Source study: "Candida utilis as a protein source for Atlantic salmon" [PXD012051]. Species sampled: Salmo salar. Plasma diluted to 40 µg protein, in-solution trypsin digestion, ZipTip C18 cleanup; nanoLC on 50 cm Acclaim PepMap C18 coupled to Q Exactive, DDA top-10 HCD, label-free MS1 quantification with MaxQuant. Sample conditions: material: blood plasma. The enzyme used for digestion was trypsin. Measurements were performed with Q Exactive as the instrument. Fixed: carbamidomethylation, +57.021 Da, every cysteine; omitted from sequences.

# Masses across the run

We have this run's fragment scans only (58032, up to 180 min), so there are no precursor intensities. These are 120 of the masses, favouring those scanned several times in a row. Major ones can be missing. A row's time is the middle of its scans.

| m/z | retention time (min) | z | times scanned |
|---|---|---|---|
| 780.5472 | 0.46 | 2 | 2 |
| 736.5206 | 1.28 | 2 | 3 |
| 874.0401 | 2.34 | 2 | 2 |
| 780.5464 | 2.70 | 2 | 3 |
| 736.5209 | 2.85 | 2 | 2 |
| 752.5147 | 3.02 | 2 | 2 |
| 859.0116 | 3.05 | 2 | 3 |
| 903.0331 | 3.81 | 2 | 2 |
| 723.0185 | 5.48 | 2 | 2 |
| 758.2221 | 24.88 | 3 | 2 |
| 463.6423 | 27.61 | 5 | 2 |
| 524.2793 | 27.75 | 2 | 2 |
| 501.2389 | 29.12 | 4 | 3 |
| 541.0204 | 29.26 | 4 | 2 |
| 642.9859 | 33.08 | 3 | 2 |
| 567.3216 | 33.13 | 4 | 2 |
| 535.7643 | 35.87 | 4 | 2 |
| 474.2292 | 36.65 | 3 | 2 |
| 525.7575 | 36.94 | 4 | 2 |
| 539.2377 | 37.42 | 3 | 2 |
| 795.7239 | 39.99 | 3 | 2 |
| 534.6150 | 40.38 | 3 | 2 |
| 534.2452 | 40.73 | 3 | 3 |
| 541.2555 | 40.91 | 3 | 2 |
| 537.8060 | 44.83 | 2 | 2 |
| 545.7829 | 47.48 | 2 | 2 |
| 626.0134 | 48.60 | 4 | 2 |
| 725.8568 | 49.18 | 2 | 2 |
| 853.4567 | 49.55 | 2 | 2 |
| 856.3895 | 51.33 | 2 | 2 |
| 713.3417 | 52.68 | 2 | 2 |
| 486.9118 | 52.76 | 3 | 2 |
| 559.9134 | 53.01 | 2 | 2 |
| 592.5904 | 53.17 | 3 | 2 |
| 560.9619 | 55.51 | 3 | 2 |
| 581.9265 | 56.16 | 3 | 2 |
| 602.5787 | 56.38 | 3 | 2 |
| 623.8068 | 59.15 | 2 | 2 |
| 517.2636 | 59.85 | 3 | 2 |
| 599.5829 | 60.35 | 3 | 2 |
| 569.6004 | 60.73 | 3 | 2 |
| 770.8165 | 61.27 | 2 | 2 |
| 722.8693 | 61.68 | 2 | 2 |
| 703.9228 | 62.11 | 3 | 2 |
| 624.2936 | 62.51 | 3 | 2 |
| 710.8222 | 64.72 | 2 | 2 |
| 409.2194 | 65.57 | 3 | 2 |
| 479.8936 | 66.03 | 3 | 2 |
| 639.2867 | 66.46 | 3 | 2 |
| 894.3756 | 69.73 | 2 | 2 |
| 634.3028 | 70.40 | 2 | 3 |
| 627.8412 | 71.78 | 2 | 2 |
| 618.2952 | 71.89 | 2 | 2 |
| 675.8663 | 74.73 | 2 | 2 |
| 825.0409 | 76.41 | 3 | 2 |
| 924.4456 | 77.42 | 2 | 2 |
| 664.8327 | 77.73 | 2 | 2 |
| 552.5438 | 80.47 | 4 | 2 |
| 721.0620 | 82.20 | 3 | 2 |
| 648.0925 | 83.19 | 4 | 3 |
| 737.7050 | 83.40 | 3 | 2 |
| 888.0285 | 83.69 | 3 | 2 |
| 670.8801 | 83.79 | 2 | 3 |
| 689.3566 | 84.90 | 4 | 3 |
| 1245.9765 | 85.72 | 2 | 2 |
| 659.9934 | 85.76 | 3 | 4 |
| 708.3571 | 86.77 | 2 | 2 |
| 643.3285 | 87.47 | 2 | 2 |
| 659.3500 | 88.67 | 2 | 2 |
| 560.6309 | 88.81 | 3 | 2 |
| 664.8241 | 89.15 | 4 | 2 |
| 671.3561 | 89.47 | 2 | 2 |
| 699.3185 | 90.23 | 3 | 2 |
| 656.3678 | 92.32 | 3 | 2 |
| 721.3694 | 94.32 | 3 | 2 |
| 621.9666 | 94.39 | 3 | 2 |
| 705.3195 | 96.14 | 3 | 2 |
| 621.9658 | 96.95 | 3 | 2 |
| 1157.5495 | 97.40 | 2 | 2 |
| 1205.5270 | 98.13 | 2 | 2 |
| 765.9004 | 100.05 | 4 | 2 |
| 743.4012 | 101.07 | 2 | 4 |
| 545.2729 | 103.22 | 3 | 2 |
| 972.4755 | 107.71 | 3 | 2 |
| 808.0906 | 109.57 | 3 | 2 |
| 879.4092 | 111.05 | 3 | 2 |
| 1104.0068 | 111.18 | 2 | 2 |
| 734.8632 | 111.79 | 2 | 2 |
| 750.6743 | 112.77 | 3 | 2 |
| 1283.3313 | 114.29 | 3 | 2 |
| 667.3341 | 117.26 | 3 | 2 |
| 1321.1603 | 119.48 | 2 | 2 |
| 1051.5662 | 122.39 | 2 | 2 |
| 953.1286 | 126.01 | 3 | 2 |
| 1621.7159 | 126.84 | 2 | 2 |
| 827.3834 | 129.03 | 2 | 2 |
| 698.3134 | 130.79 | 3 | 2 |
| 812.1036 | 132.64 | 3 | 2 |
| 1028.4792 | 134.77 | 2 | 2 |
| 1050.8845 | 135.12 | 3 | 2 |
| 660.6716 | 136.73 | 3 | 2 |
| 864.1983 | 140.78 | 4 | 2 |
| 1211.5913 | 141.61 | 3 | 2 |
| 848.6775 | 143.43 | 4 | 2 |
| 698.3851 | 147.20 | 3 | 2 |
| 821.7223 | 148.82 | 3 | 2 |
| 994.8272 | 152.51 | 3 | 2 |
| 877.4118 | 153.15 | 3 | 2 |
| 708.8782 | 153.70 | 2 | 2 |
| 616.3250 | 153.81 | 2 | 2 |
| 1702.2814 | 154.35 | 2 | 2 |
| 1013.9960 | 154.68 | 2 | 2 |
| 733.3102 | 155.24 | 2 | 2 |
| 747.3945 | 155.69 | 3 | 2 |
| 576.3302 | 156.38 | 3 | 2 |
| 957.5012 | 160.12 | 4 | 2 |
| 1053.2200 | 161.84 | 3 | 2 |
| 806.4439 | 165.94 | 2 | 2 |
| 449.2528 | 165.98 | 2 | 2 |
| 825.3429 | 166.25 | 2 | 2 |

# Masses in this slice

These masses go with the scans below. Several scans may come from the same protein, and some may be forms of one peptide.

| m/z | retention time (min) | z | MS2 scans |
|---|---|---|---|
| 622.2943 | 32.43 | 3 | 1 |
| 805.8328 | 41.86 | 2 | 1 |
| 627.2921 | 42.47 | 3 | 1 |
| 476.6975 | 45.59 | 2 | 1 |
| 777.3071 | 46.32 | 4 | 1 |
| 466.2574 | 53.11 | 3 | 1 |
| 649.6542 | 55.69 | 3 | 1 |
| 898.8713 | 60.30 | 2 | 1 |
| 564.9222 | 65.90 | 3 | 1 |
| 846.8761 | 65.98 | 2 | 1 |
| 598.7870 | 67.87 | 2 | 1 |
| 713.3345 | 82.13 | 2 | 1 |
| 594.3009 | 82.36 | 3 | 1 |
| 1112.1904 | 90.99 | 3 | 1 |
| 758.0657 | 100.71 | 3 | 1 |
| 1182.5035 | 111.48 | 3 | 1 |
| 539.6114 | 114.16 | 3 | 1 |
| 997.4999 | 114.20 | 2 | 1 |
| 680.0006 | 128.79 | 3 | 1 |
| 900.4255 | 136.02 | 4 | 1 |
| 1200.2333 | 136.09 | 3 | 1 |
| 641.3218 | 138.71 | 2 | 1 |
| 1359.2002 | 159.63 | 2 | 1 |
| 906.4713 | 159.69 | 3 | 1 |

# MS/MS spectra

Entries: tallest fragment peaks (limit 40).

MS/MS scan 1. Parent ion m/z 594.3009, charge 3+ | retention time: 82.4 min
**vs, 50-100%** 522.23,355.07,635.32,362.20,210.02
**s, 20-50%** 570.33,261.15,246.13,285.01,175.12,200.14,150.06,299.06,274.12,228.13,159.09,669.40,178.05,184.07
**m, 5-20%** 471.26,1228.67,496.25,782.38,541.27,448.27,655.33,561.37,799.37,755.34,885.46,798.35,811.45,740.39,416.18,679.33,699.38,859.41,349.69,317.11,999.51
Peak labels:
y3: 261.15
y4: 362.20
y5: 522.23
y6: 635.32
y7: 782.38
b2: 228.13
b4: 471.26
b5: 570.33
b6: 669.40
b8: 885.46
b9: 999.51
a2: 200.14
int LC-28: 246.13
int LC: 274.12
Leading candidate: NLKDVVTDNFLCTGGK (confidence 99%)

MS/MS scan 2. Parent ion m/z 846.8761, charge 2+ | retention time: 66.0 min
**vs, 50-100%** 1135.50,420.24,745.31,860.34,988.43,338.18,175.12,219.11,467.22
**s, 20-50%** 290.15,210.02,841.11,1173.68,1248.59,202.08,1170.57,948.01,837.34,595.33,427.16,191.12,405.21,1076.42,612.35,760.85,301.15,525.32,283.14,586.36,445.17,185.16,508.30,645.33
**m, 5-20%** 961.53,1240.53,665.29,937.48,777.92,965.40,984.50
Peak labels:
y1: 175.12
y2: 338.18
y3: 467.22
y5: 745.31
y6: 860.34
y7: 988.43
y8: 1135.50
y9: 1248.59
y13^2+: 760.85
b6: 445.17
b6-18: 427.16
Leading candidate: GDSGGALFKDYDEYR (confidence 99%)
Probable co-eluting peptide: NSVTSRPLEGEVTTLDNISPPRR, charge 3, m/z 846.78; its peaks: b2 202.08, b3 301.15, y4 525.32, y5 612.35, b6 645.33, b9 984.50, b11 1170.57

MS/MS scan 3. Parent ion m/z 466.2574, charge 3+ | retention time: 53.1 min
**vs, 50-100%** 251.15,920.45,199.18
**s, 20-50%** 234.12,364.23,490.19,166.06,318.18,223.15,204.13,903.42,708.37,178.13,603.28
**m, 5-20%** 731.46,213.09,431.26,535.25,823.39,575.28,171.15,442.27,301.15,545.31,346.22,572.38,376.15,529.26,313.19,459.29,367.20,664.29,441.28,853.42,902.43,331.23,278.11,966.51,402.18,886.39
Peak labels:
y2: 204.13
y3: 318.18
y4: 431.26
y5: 545.31
y6: 708.37
y7: 823.39
y8: 920.45
y9^2+: 529.26
b8: 966.51
y3-17: 301.15
y8-18: 902.43
y8-17: 903.42
a2: 199.18
int ILH: 364.23
int PDY: 376.15
int PDYN: 490.19
int PDYNI: 603.28
Leading candidate: IILHPDYNINGK (confidence 99%)

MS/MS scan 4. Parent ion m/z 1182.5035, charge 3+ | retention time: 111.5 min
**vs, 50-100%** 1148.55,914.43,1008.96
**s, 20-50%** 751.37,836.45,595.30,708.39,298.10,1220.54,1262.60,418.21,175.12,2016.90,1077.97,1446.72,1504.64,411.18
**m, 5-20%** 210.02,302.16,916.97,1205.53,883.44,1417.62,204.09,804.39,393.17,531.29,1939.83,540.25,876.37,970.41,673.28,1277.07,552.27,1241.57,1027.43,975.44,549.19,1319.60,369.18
Peak labels:
y1: 175.12
y4: 418.21
y5: 531.29
y7: 751.37
y8: 914.43
y10: 1148.55
y11: 1262.60
y16: 1939.83
y16^2+: 970.41
b5: 549.19
Leading candidate: FDNGDCGDLLGEVTIEDCCLNPHYGYIGADR (confidence 90%)

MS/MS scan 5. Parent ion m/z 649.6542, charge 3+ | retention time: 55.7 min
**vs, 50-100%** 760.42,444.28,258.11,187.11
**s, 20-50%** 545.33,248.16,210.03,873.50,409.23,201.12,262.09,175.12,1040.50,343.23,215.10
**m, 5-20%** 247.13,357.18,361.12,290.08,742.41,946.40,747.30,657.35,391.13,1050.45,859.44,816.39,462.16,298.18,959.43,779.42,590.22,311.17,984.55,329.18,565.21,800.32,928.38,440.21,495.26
Peak labels:
y1: 175.12
y3: 409.23
y7: 779.42
y9: 1040.50
b2: 215.10
a2: 187.11
Leading candidate: DVVTDNFLCTGGKQPHR via the M+3 peak (confidence 75%)

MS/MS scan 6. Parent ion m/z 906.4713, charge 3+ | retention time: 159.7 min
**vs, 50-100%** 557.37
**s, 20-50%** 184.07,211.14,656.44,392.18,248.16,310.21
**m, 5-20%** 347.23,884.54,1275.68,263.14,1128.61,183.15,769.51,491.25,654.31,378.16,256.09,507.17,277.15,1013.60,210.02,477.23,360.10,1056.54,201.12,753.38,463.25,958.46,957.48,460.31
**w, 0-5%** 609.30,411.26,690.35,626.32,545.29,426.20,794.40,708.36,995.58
Peak labels:
y2: 248.16
y3: 347.23
y4: 460.31
y5: 557.37
y6: 656.44
y7: 769.51
y8: 884.54
y9: 1013.60
y10: 1128.61
y11: 1275.68
b2: 277.15
b3: 392.18
b4: 491.25
b5: 654.31
b6: 753.38
b8: 957.48
b9: 1056.54
y9-18: 995.58
y14-17^2+: 794.40
a4: 463.25
a5: 626.32
int PL-28: 183.15
int VT: 201.12
int PL: 211.14
int VY: 263.14
int IVP: 310.21
int DED: 360.10
int DVY: 378.16
int PLVT: 411.26
int DVYV: 477.23
int FDED: 507.17
Leading candidate: YLDVYVFGVGSEIFDEDIVPLVTK (confidence 99%)

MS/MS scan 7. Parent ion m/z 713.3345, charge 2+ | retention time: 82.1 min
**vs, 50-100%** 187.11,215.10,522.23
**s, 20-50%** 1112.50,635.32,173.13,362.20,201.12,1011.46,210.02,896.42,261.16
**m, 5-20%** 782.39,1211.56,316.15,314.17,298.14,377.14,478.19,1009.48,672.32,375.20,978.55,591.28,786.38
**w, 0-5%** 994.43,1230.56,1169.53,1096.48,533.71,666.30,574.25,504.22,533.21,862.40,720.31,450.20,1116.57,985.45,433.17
Compared with scan 1, this peptide measures about 355.23 Da lighter. The peaks in common include that scan's y3, y4, y5, y6 and y7. Shifted by that mass: that scan's b5 to 215.10 (b2 here), b6 to 314.17 (b3 here).
Peak labels:
y3: 261.16
y4: 362.20
y5: 522.23
y6: 635.32
y7: 782.39
y8: 896.42
y9: 1011.46
y10: 1112.50
y11: 1211.56
b2: 215.10
b3: 314.17
y5-18: 504.22
y9-17: 994.43
a2: 187.11
int VT-28: 173.13
int VT: 201.12
int VTD-18: 298.14
int VTD: 316.15
int NFL: 375.20
int DNF: 377.14
int TDNF: 478.19
Leading candidate: DVVTDNFLCTGGK (confidence 99%)

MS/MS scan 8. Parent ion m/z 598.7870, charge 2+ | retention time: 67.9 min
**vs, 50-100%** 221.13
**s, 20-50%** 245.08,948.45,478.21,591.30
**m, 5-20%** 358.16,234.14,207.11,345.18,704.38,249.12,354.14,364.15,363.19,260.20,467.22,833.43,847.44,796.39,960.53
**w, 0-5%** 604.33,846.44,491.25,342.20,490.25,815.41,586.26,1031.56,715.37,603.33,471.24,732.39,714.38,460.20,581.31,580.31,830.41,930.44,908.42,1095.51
Peak labels:
y2: 234.14
y3: 363.19
y4: 478.21
y5: 591.30
y6: 704.38
y7: 833.43
y8: 948.45
y9: 1095.51
b2: 249.12
b3: 364.15
y3-18: 345.18
y4-18: 460.20
y7-18: 815.41
y8-18: 930.44
a2: 221.13
int DE: 245.08
int IID: 342.20
int DEI: 358.16
int DEII: 471.24
Leading candidate: TFDEIIDESK (confidence 99%)

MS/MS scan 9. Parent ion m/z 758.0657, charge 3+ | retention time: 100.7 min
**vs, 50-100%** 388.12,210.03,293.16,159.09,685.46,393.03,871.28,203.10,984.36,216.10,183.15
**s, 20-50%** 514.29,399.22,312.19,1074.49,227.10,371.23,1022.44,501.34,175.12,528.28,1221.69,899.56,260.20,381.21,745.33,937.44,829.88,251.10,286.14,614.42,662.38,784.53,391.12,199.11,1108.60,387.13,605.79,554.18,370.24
Peak labels:
y2: 260.20
y4: 501.34
y5: 614.42
y6: 685.46
y7: 784.53
y8: 899.56
b5: 528.28
b10^2+: 605.79
y3-18: 370.24
y3-17: 371.23
int DGI: 286.14
int DVAL: 399.22
Leading candidate: KNDGIKEFYDYDVALIQLK (confidence 90%)

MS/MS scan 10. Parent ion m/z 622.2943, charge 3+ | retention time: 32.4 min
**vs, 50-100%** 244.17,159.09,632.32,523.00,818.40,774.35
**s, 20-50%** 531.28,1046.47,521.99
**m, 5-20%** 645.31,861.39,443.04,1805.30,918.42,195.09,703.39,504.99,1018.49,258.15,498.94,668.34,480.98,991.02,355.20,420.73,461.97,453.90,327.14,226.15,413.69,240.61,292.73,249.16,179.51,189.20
Peak labels:
y2: 244.17
y5: 531.28
y6: 632.32
y7: 818.40
b2: 258.15
b5: 645.31
b6: 774.35
b7: 861.39
b8: 918.42
b9: 1046.47
y2-18: 226.15
y3-18: 355.20
imm W: 159.09
Leading candidate: TRVCQESGQWTGTEPK via the M+1 peak (confidence 99%)

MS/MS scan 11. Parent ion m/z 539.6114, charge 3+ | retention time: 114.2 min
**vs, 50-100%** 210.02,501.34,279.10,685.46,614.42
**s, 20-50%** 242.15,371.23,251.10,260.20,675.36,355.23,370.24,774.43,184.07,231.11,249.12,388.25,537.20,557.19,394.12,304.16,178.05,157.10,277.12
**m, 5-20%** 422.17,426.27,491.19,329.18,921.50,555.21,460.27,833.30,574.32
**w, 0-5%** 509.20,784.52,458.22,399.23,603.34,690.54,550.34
Compared with scan 9, this peptide measures about 655.36 Da lighter. Shared peaks include that scan's y2, y4, y5, y6 and y7.
Peak labels:
y2: 260.20
y3: 388.25
y4: 501.34
y5: 614.42
y6: 685.46
y7: 784.52
b2: 277.12
b4: 555.21
b6: 833.30
y3-18: 370.24
y3-17: 371.23
b3-18: 422.17
b4-18: 537.20
a2: 249.12
int LIQ: 355.23
int DYD: 394.12
int DVAL: 399.23
int ALIQ: 426.27
int YDYD: 557.19
Leading candidate: EFYDYDVALIQLK (confidence 99%)

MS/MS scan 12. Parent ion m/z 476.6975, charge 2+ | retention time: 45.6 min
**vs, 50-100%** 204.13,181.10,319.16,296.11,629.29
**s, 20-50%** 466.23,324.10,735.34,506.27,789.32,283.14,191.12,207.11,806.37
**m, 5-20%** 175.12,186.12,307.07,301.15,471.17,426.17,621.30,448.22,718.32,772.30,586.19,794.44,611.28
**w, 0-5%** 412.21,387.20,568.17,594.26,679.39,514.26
Peak labels:
y2: 204.13
y3: 319.16
y4: 466.23
y5: 629.29
y6: 789.32
b2: 324.10
y2-18: 186.12
y3-18: 301.15
y4-18: 448.22
y5-18: 611.28
y6-17: 772.30
a2: 296.11
int YFD: 426.17
int CYF: 471.17
int CYFD: 586.19
Leading candidate: YCYFDGK (confidence 99%)

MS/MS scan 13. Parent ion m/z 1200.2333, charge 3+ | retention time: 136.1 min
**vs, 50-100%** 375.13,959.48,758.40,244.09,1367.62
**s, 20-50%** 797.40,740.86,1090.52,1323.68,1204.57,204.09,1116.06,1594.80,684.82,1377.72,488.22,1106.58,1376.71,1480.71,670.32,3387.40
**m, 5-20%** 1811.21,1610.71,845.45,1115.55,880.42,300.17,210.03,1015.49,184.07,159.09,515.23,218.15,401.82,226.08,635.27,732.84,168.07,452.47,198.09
Peak labels:
y2: 218.15
y7: 758.40
y8: 845.45
y10: 959.48
y11: 1090.52
y12: 1204.57
y16: 1610.71
b2: 244.09
b3: 375.13
b4: 488.22
b11: 1367.62
b12: 1480.71
b12^2+: 740.86
b13^2+: 797.40
b2-18: 226.08
Leading candidate: NEMLFMEVHHVLIFFTDGAYNMGGSPENTVAK (confidence 90%)

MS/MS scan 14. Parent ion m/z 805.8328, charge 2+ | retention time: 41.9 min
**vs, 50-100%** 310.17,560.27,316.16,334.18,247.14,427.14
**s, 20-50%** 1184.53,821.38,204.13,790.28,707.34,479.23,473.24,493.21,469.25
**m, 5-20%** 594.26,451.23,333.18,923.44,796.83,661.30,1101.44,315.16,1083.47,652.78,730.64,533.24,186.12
Peak labels:
y2: 204.13
y3: 333.18
y4: 493.21
y5: 594.26
y6: 707.34
y8: 821.38
y10: 1083.47
y11: 1184.53
y12^2+: 661.30
b3: 427.14
b6: 790.28
y2-18: 186.12
y3-18: 315.16
y10-18^2+: 533.24
y12-17^2+: 652.78
prec-18^2+: 796.83
Leading candidate: CEHTDFGGLTCEGK (confidence 99%)

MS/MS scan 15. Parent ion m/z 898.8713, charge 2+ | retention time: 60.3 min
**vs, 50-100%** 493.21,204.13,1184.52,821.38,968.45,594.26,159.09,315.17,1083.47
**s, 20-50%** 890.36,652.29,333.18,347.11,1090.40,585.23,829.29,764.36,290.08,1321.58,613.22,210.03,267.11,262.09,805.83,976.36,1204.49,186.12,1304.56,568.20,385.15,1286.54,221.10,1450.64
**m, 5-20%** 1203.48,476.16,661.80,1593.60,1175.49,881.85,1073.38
Against scan 14, the neutral mass is about 186.08 Da heavier. Recurring here: scan 14's y2, y3, y4, y5, y8, y10 and y11. Shifted by that mass: scan 14's b3 to 613.22 (b4 here), b6 to 976.36 (b7 here).
Peak labels:
y2: 204.13
y3: 333.18
y4: 493.21
y5: 594.26
y7: 764.36
y8: 821.38
y9: 968.45
y10: 1083.47
y11: 1184.52
y12: 1321.58
y14^2+: 805.83
b2: 347.11
b3: 476.16
b4: 613.22
b6: 829.29
b7: 976.36
b9: 1090.40
b10: 1203.48
b13: 1593.60
y2-18: 186.12
y3-18: 315.17
y12-18^2+: 652.29
a4: 585.23
a10: 1175.49
prec-17^2+: 890.36
int TC: 262.09
int EH: 267.11
int CE: 290.08
imm W: 159.09
Leading candidate: WCEHTDFGGLTCEGK (confidence 99%)

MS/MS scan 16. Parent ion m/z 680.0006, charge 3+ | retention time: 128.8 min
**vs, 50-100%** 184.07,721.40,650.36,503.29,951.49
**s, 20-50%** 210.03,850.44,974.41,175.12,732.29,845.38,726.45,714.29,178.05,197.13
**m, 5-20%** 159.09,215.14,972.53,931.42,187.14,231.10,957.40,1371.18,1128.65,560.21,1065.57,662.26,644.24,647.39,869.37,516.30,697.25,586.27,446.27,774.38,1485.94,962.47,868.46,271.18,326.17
Peak labels:
y1: 175.12
y4: 446.27
y5: 503.29
y6: 650.36
y7: 721.40
y8: 850.44
y9: 951.49
b4: 560.21
b6: 732.29
b7: 845.38
y2-17: 271.18
b6-18: 714.29
int IT-28: 187.14
int IT-18: 197.13
int IT: 215.14
int TE: 231.10
Leading candidate: [+43.0058]-HTYDTALEITEAFGSAIR (confidence 80%)

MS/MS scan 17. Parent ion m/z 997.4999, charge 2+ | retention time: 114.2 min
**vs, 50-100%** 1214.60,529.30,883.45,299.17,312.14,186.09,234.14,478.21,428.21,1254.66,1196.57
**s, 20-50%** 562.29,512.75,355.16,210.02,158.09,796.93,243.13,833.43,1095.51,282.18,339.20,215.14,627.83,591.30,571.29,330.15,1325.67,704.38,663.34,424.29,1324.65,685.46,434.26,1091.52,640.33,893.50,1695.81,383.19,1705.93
Against scan 8, this peptide measures about 797.43 Da heavier. Shared peaks include scan 8's y2, y4, y5, y6, y7 and y9.
Peak labels:
y2: 234.14
y4: 478.21
y5: 591.30
y6: 704.38
y7: 833.43
y9: 1095.51
y10: 1196.57
y11: 1324.65
y14: 1695.81
b2: 186.09
b3: 299.17
b4: 428.21
a2: 158.09
Leading candidate: NAIELEKTFDEIIDESK (confidence 99%)

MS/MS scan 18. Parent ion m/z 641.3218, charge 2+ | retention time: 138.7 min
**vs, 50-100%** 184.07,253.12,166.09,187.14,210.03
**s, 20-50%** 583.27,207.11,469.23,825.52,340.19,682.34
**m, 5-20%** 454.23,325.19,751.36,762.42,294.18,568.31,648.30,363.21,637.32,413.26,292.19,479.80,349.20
Peak labels:
y1: 166.09
y2: 253.12
b3: 325.19
b4: 454.23
b5: 583.27
b6: 682.34
b7-18: 751.36
int PLEE: 469.23
Leading candidate: NPLEEVSFISF (confidence 99%)

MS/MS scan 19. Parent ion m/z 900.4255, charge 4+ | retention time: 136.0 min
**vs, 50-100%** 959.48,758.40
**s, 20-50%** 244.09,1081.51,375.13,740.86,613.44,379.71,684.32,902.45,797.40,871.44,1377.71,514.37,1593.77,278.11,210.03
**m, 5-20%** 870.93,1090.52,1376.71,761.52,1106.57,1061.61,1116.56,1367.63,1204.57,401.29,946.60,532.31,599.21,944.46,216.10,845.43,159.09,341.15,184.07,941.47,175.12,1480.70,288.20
Same neutral mass as scan 13, in a different charge state and at about the same time. The peaks in common include scan 13's b12, b12^2+, b13^2+, y7, y8, y10, y11 and y12.
Peak labels:
y5: 532.31
y7: 758.40
y7^2+: 379.71
y8: 845.43
y9: 902.45
y10: 959.48
y11: 1090.52
y12: 1204.57
b2: 244.09
b3: 375.13
b11: 1367.63
b11^2+: 684.32
b12: 1480.70
b12^2+: 740.86
b13^2+: 797.40
b14^2+: 870.93
b15^2+: 944.46
y10-18: 941.47
a2: 216.10
int YN: 278.11
int PEN: 341.15
b14^2+ 13C: 871.44
Leading candidate: NEMLFMEVHHVLIFFTDGAYNMGGSPENTVAK (confidence 90%)

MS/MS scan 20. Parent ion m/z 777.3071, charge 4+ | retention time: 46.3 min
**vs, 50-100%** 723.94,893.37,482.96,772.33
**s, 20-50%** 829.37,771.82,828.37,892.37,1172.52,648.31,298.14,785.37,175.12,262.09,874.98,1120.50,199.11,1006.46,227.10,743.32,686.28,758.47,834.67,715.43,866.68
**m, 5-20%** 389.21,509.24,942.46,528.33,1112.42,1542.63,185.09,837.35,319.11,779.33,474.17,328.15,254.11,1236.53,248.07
Peak labels:
y1: 175.12
y3: 389.21
y5: 648.31
y6: 785.37
y12^2+: 743.32
y13: 1542.63
y13^2+: 771.82
b2: 262.09
b6: 686.28
b4-18: 474.17
int TCG: 319.11
int TEP: 328.15
y13^2+ 13C: 772.33
Leading candidate: TCTEPPPTCGSSCEGPSEEEEHCVVDR (confidence 90%)

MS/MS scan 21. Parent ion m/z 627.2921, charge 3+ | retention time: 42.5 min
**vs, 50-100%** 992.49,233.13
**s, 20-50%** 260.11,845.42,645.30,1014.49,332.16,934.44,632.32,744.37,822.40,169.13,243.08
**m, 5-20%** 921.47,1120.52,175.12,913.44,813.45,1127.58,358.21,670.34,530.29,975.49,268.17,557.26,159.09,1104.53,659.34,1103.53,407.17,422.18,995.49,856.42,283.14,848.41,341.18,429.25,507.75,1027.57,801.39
Peak labels:
y1: 175.12
y3: 422.18
y5: 632.32
y9: 934.44
y10: 1120.52
b2: 260.11
imm W: 159.09
Leading candidate: VCQAN[+0.9840]GKWSGGTPICSR via the M+1 peak (confidence 80%)

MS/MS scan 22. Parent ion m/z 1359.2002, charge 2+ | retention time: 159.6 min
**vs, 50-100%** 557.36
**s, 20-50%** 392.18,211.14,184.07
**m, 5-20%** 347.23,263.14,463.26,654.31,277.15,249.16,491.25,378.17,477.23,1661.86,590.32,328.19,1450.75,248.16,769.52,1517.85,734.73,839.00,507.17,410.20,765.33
Same neutral mass as scan 6, at another charge and at about the same time. The peaks in common include that scan's b2, b3, b4, b5, y2, y3, y5 and y7.
Peak labels:
y2: 248.16
y3: 347.23
y5: 557.36
y7: 769.52
y15: 1661.86
b2: 277.15
b3: 392.18
b4: 491.25
b5: 654.31
a2: 249.16
a4: 463.26
int PL: 211.14
int VY: 263.14
int LDV: 328.19
int DVY: 378.17
int DVYV: 477.23
Leading candidate: YLDVYVFGVGSEIFDEDIVPLVTK (confidence 90%)

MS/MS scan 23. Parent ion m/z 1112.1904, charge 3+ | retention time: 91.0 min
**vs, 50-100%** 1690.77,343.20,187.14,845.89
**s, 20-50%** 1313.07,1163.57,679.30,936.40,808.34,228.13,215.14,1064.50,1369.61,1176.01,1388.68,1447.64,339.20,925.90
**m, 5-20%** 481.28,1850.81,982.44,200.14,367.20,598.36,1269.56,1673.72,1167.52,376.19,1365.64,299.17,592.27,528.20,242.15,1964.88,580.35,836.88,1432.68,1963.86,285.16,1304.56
Peak labels:
y3: 376.19
y5: 592.27
y6: 679.30
y7: 808.34
y8: 936.40
y9: 1064.50
y10: 1163.57
y12: 1365.64
y16: 1690.77
y16^2+: 845.89
y17: 1850.81
y17^2+: 925.90
y18: 1963.86
y18^2+: 982.44
y22^2+: 1176.01
b2: 215.14
b3: 343.20
b6: 598.36
y16-17: 1673.72
y16-18^2+: 836.88
b5-18: 481.28
b6-18: 580.35
a2: 187.14
int QV-28: 200.14
int QV: 228.13
int IQ: 242.15
int QVG: 285.16
int PGGNSD: 528.20
Leading candidate: TIQVGVISWGTNDLCPGGNSDVKQESSENSR (confidence 99%)

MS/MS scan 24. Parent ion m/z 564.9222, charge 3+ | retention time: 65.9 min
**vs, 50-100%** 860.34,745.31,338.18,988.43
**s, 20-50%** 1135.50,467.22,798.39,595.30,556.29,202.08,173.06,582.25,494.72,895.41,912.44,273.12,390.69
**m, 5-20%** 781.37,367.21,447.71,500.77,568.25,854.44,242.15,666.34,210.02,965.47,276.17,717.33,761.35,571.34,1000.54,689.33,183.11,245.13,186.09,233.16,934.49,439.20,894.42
Same neutral mass as scan 2, in a different charge state and at about the same time. The peaks in common include scan 2's y2, y3, y5, y6, y7 and y8.
Peak labels:
y2: 338.18
y3: 467.22
y4: 582.25
y5: 745.31
y6: 860.34
y7: 988.43
y7^2+: 494.72
y8: 1135.50
y8^2+: 568.25
y12^2+: 717.33
b2: 173.06
int GGA: 186.09
int SGG: 202.08
int GAL: 242.15
int SGGA: 273.12
int FK: 276.17
Leading candidate: GDSGGALFKDYDEYR (confidence 99%)

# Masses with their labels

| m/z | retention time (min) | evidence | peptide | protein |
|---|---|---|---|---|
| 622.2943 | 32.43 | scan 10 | TRVCQESGQWTGTEPK via the M+1 peak | C3/C5 convertase (A0A1S3L2E5) |
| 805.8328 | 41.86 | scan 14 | CEHTDFGGLTCEGK | Properdin (A0A1S3LII4) |
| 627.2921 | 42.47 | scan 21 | VCQAN[+0.9840]GKWSGGTPICSR via the M+1 peak (uncertain) | C3/C5 convertase (A0A1S3L2E5), if the peptide is right |
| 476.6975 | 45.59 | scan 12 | YCYFDGK | Properdin (A0A1S3LII4) |
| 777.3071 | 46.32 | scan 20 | TCTEPPPTCGSSCEGPSEEEEHCVVDR | Properdin (A0A1S3LII4) |
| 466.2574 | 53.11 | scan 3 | IILHPDYNINGK | C3/C5 convertase (A0A1S3L2E5) |
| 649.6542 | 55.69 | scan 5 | DVVTDNFLCTGGKQPHR via the M+3 peak (uncertain) | C3/C5 convertase (A0A1S3L2E5), if the peptide is right |
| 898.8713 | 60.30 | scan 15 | WCEHTDFGGLTCEGK | Properdin (A0A1S3LII4) |
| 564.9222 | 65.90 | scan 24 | GDSGGALFKDYDEYR | C3/C5 convertase (A0A1S3L2E5) |
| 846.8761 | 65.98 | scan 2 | GDSGGALFKDYDEYR | C3/C5 convertase (A0A1S3L2E5) |
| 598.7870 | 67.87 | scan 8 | TFDEIIDESK | C3/C5 convertase (A0A1S3L2E5) |
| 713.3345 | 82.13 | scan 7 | DVVTDNFLCTGGK | C3/C5 convertase (A0A1S3L2E5) |
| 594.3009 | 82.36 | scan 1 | NLKDVVTDNFLCTGGK | C3/C5 convertase (A0A1S3L2E5) |
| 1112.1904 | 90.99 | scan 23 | TIQVGVISWGTNDLCPGGNSDVKQESSENSR | C3/C5 convertase (A0A1S3L2E5) |
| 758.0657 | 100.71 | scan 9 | KNDGIKEFYDYDVALIQLK | C3/C5 convertase (A0A1S3L2E5) |
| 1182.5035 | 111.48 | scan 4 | FDNGDCGDLLGEVTIEDCCLNPHYGYIGADR | Properdin (A0A1S3LII4) |
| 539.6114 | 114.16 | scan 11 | EFYDYDVALIQLK | C3/C5 convertase (A0A1S3L2E5) |
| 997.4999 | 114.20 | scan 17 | NAIELEKTFDEIIDESK | C3/C5 convertase (A0A1S3L2E5) |
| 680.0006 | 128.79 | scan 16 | [+43.0058]-HTYDTALEITEAFGSAIR (uncertain) | C3/C5 convertase (A0A1S3L2E5), if the peptide is right |
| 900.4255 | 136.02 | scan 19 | NEMLFMEVHHVLIFFTDGAYNMGGSPENTVAK | C3/C5 convertase (A0A1S3L2E5) |
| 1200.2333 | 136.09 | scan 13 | NEMLFMEVHHVLIFFTDGAYNMGGSPENTVAK | C3/C5 convertase (A0A1S3L2E5) |
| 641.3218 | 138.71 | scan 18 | NPLEEVSFISF | C3/C5 convertase (A0A1S3L2E5) |
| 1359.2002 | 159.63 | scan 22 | YLDVYVFGVGSEIFDEDIVPLVTK | C3/C5 convertase (A0A1S3L2E5) |
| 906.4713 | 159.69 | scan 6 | YLDVYVFGVGSEIFDEDIVPLVTK | C3/C5 convertase (A0A1S3L2E5) |

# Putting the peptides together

- Scans 1, 2, 3, 6, 7, 8, 9, 10, 11, 13, 17, 18, 19, 22, 23 and 24: 13 peptides of C3/C5 convertase (LOC106563698, A0A1S3L2E5). These scans cover residues 197-212, 367-398, 414-437, 449-465, 548-578, 621-631, 670-685 and 696-741 of its 773 residues. Scans 5, 16 and 21 may belong here too.
- Scans 4, 12, 14, 15 and 20: 5 peptides of Properdin (LOC106566833, A0A1S3LII4). These scans cover residues 29-59, 153-179, 340-354 and 366-372 of its 447 residues.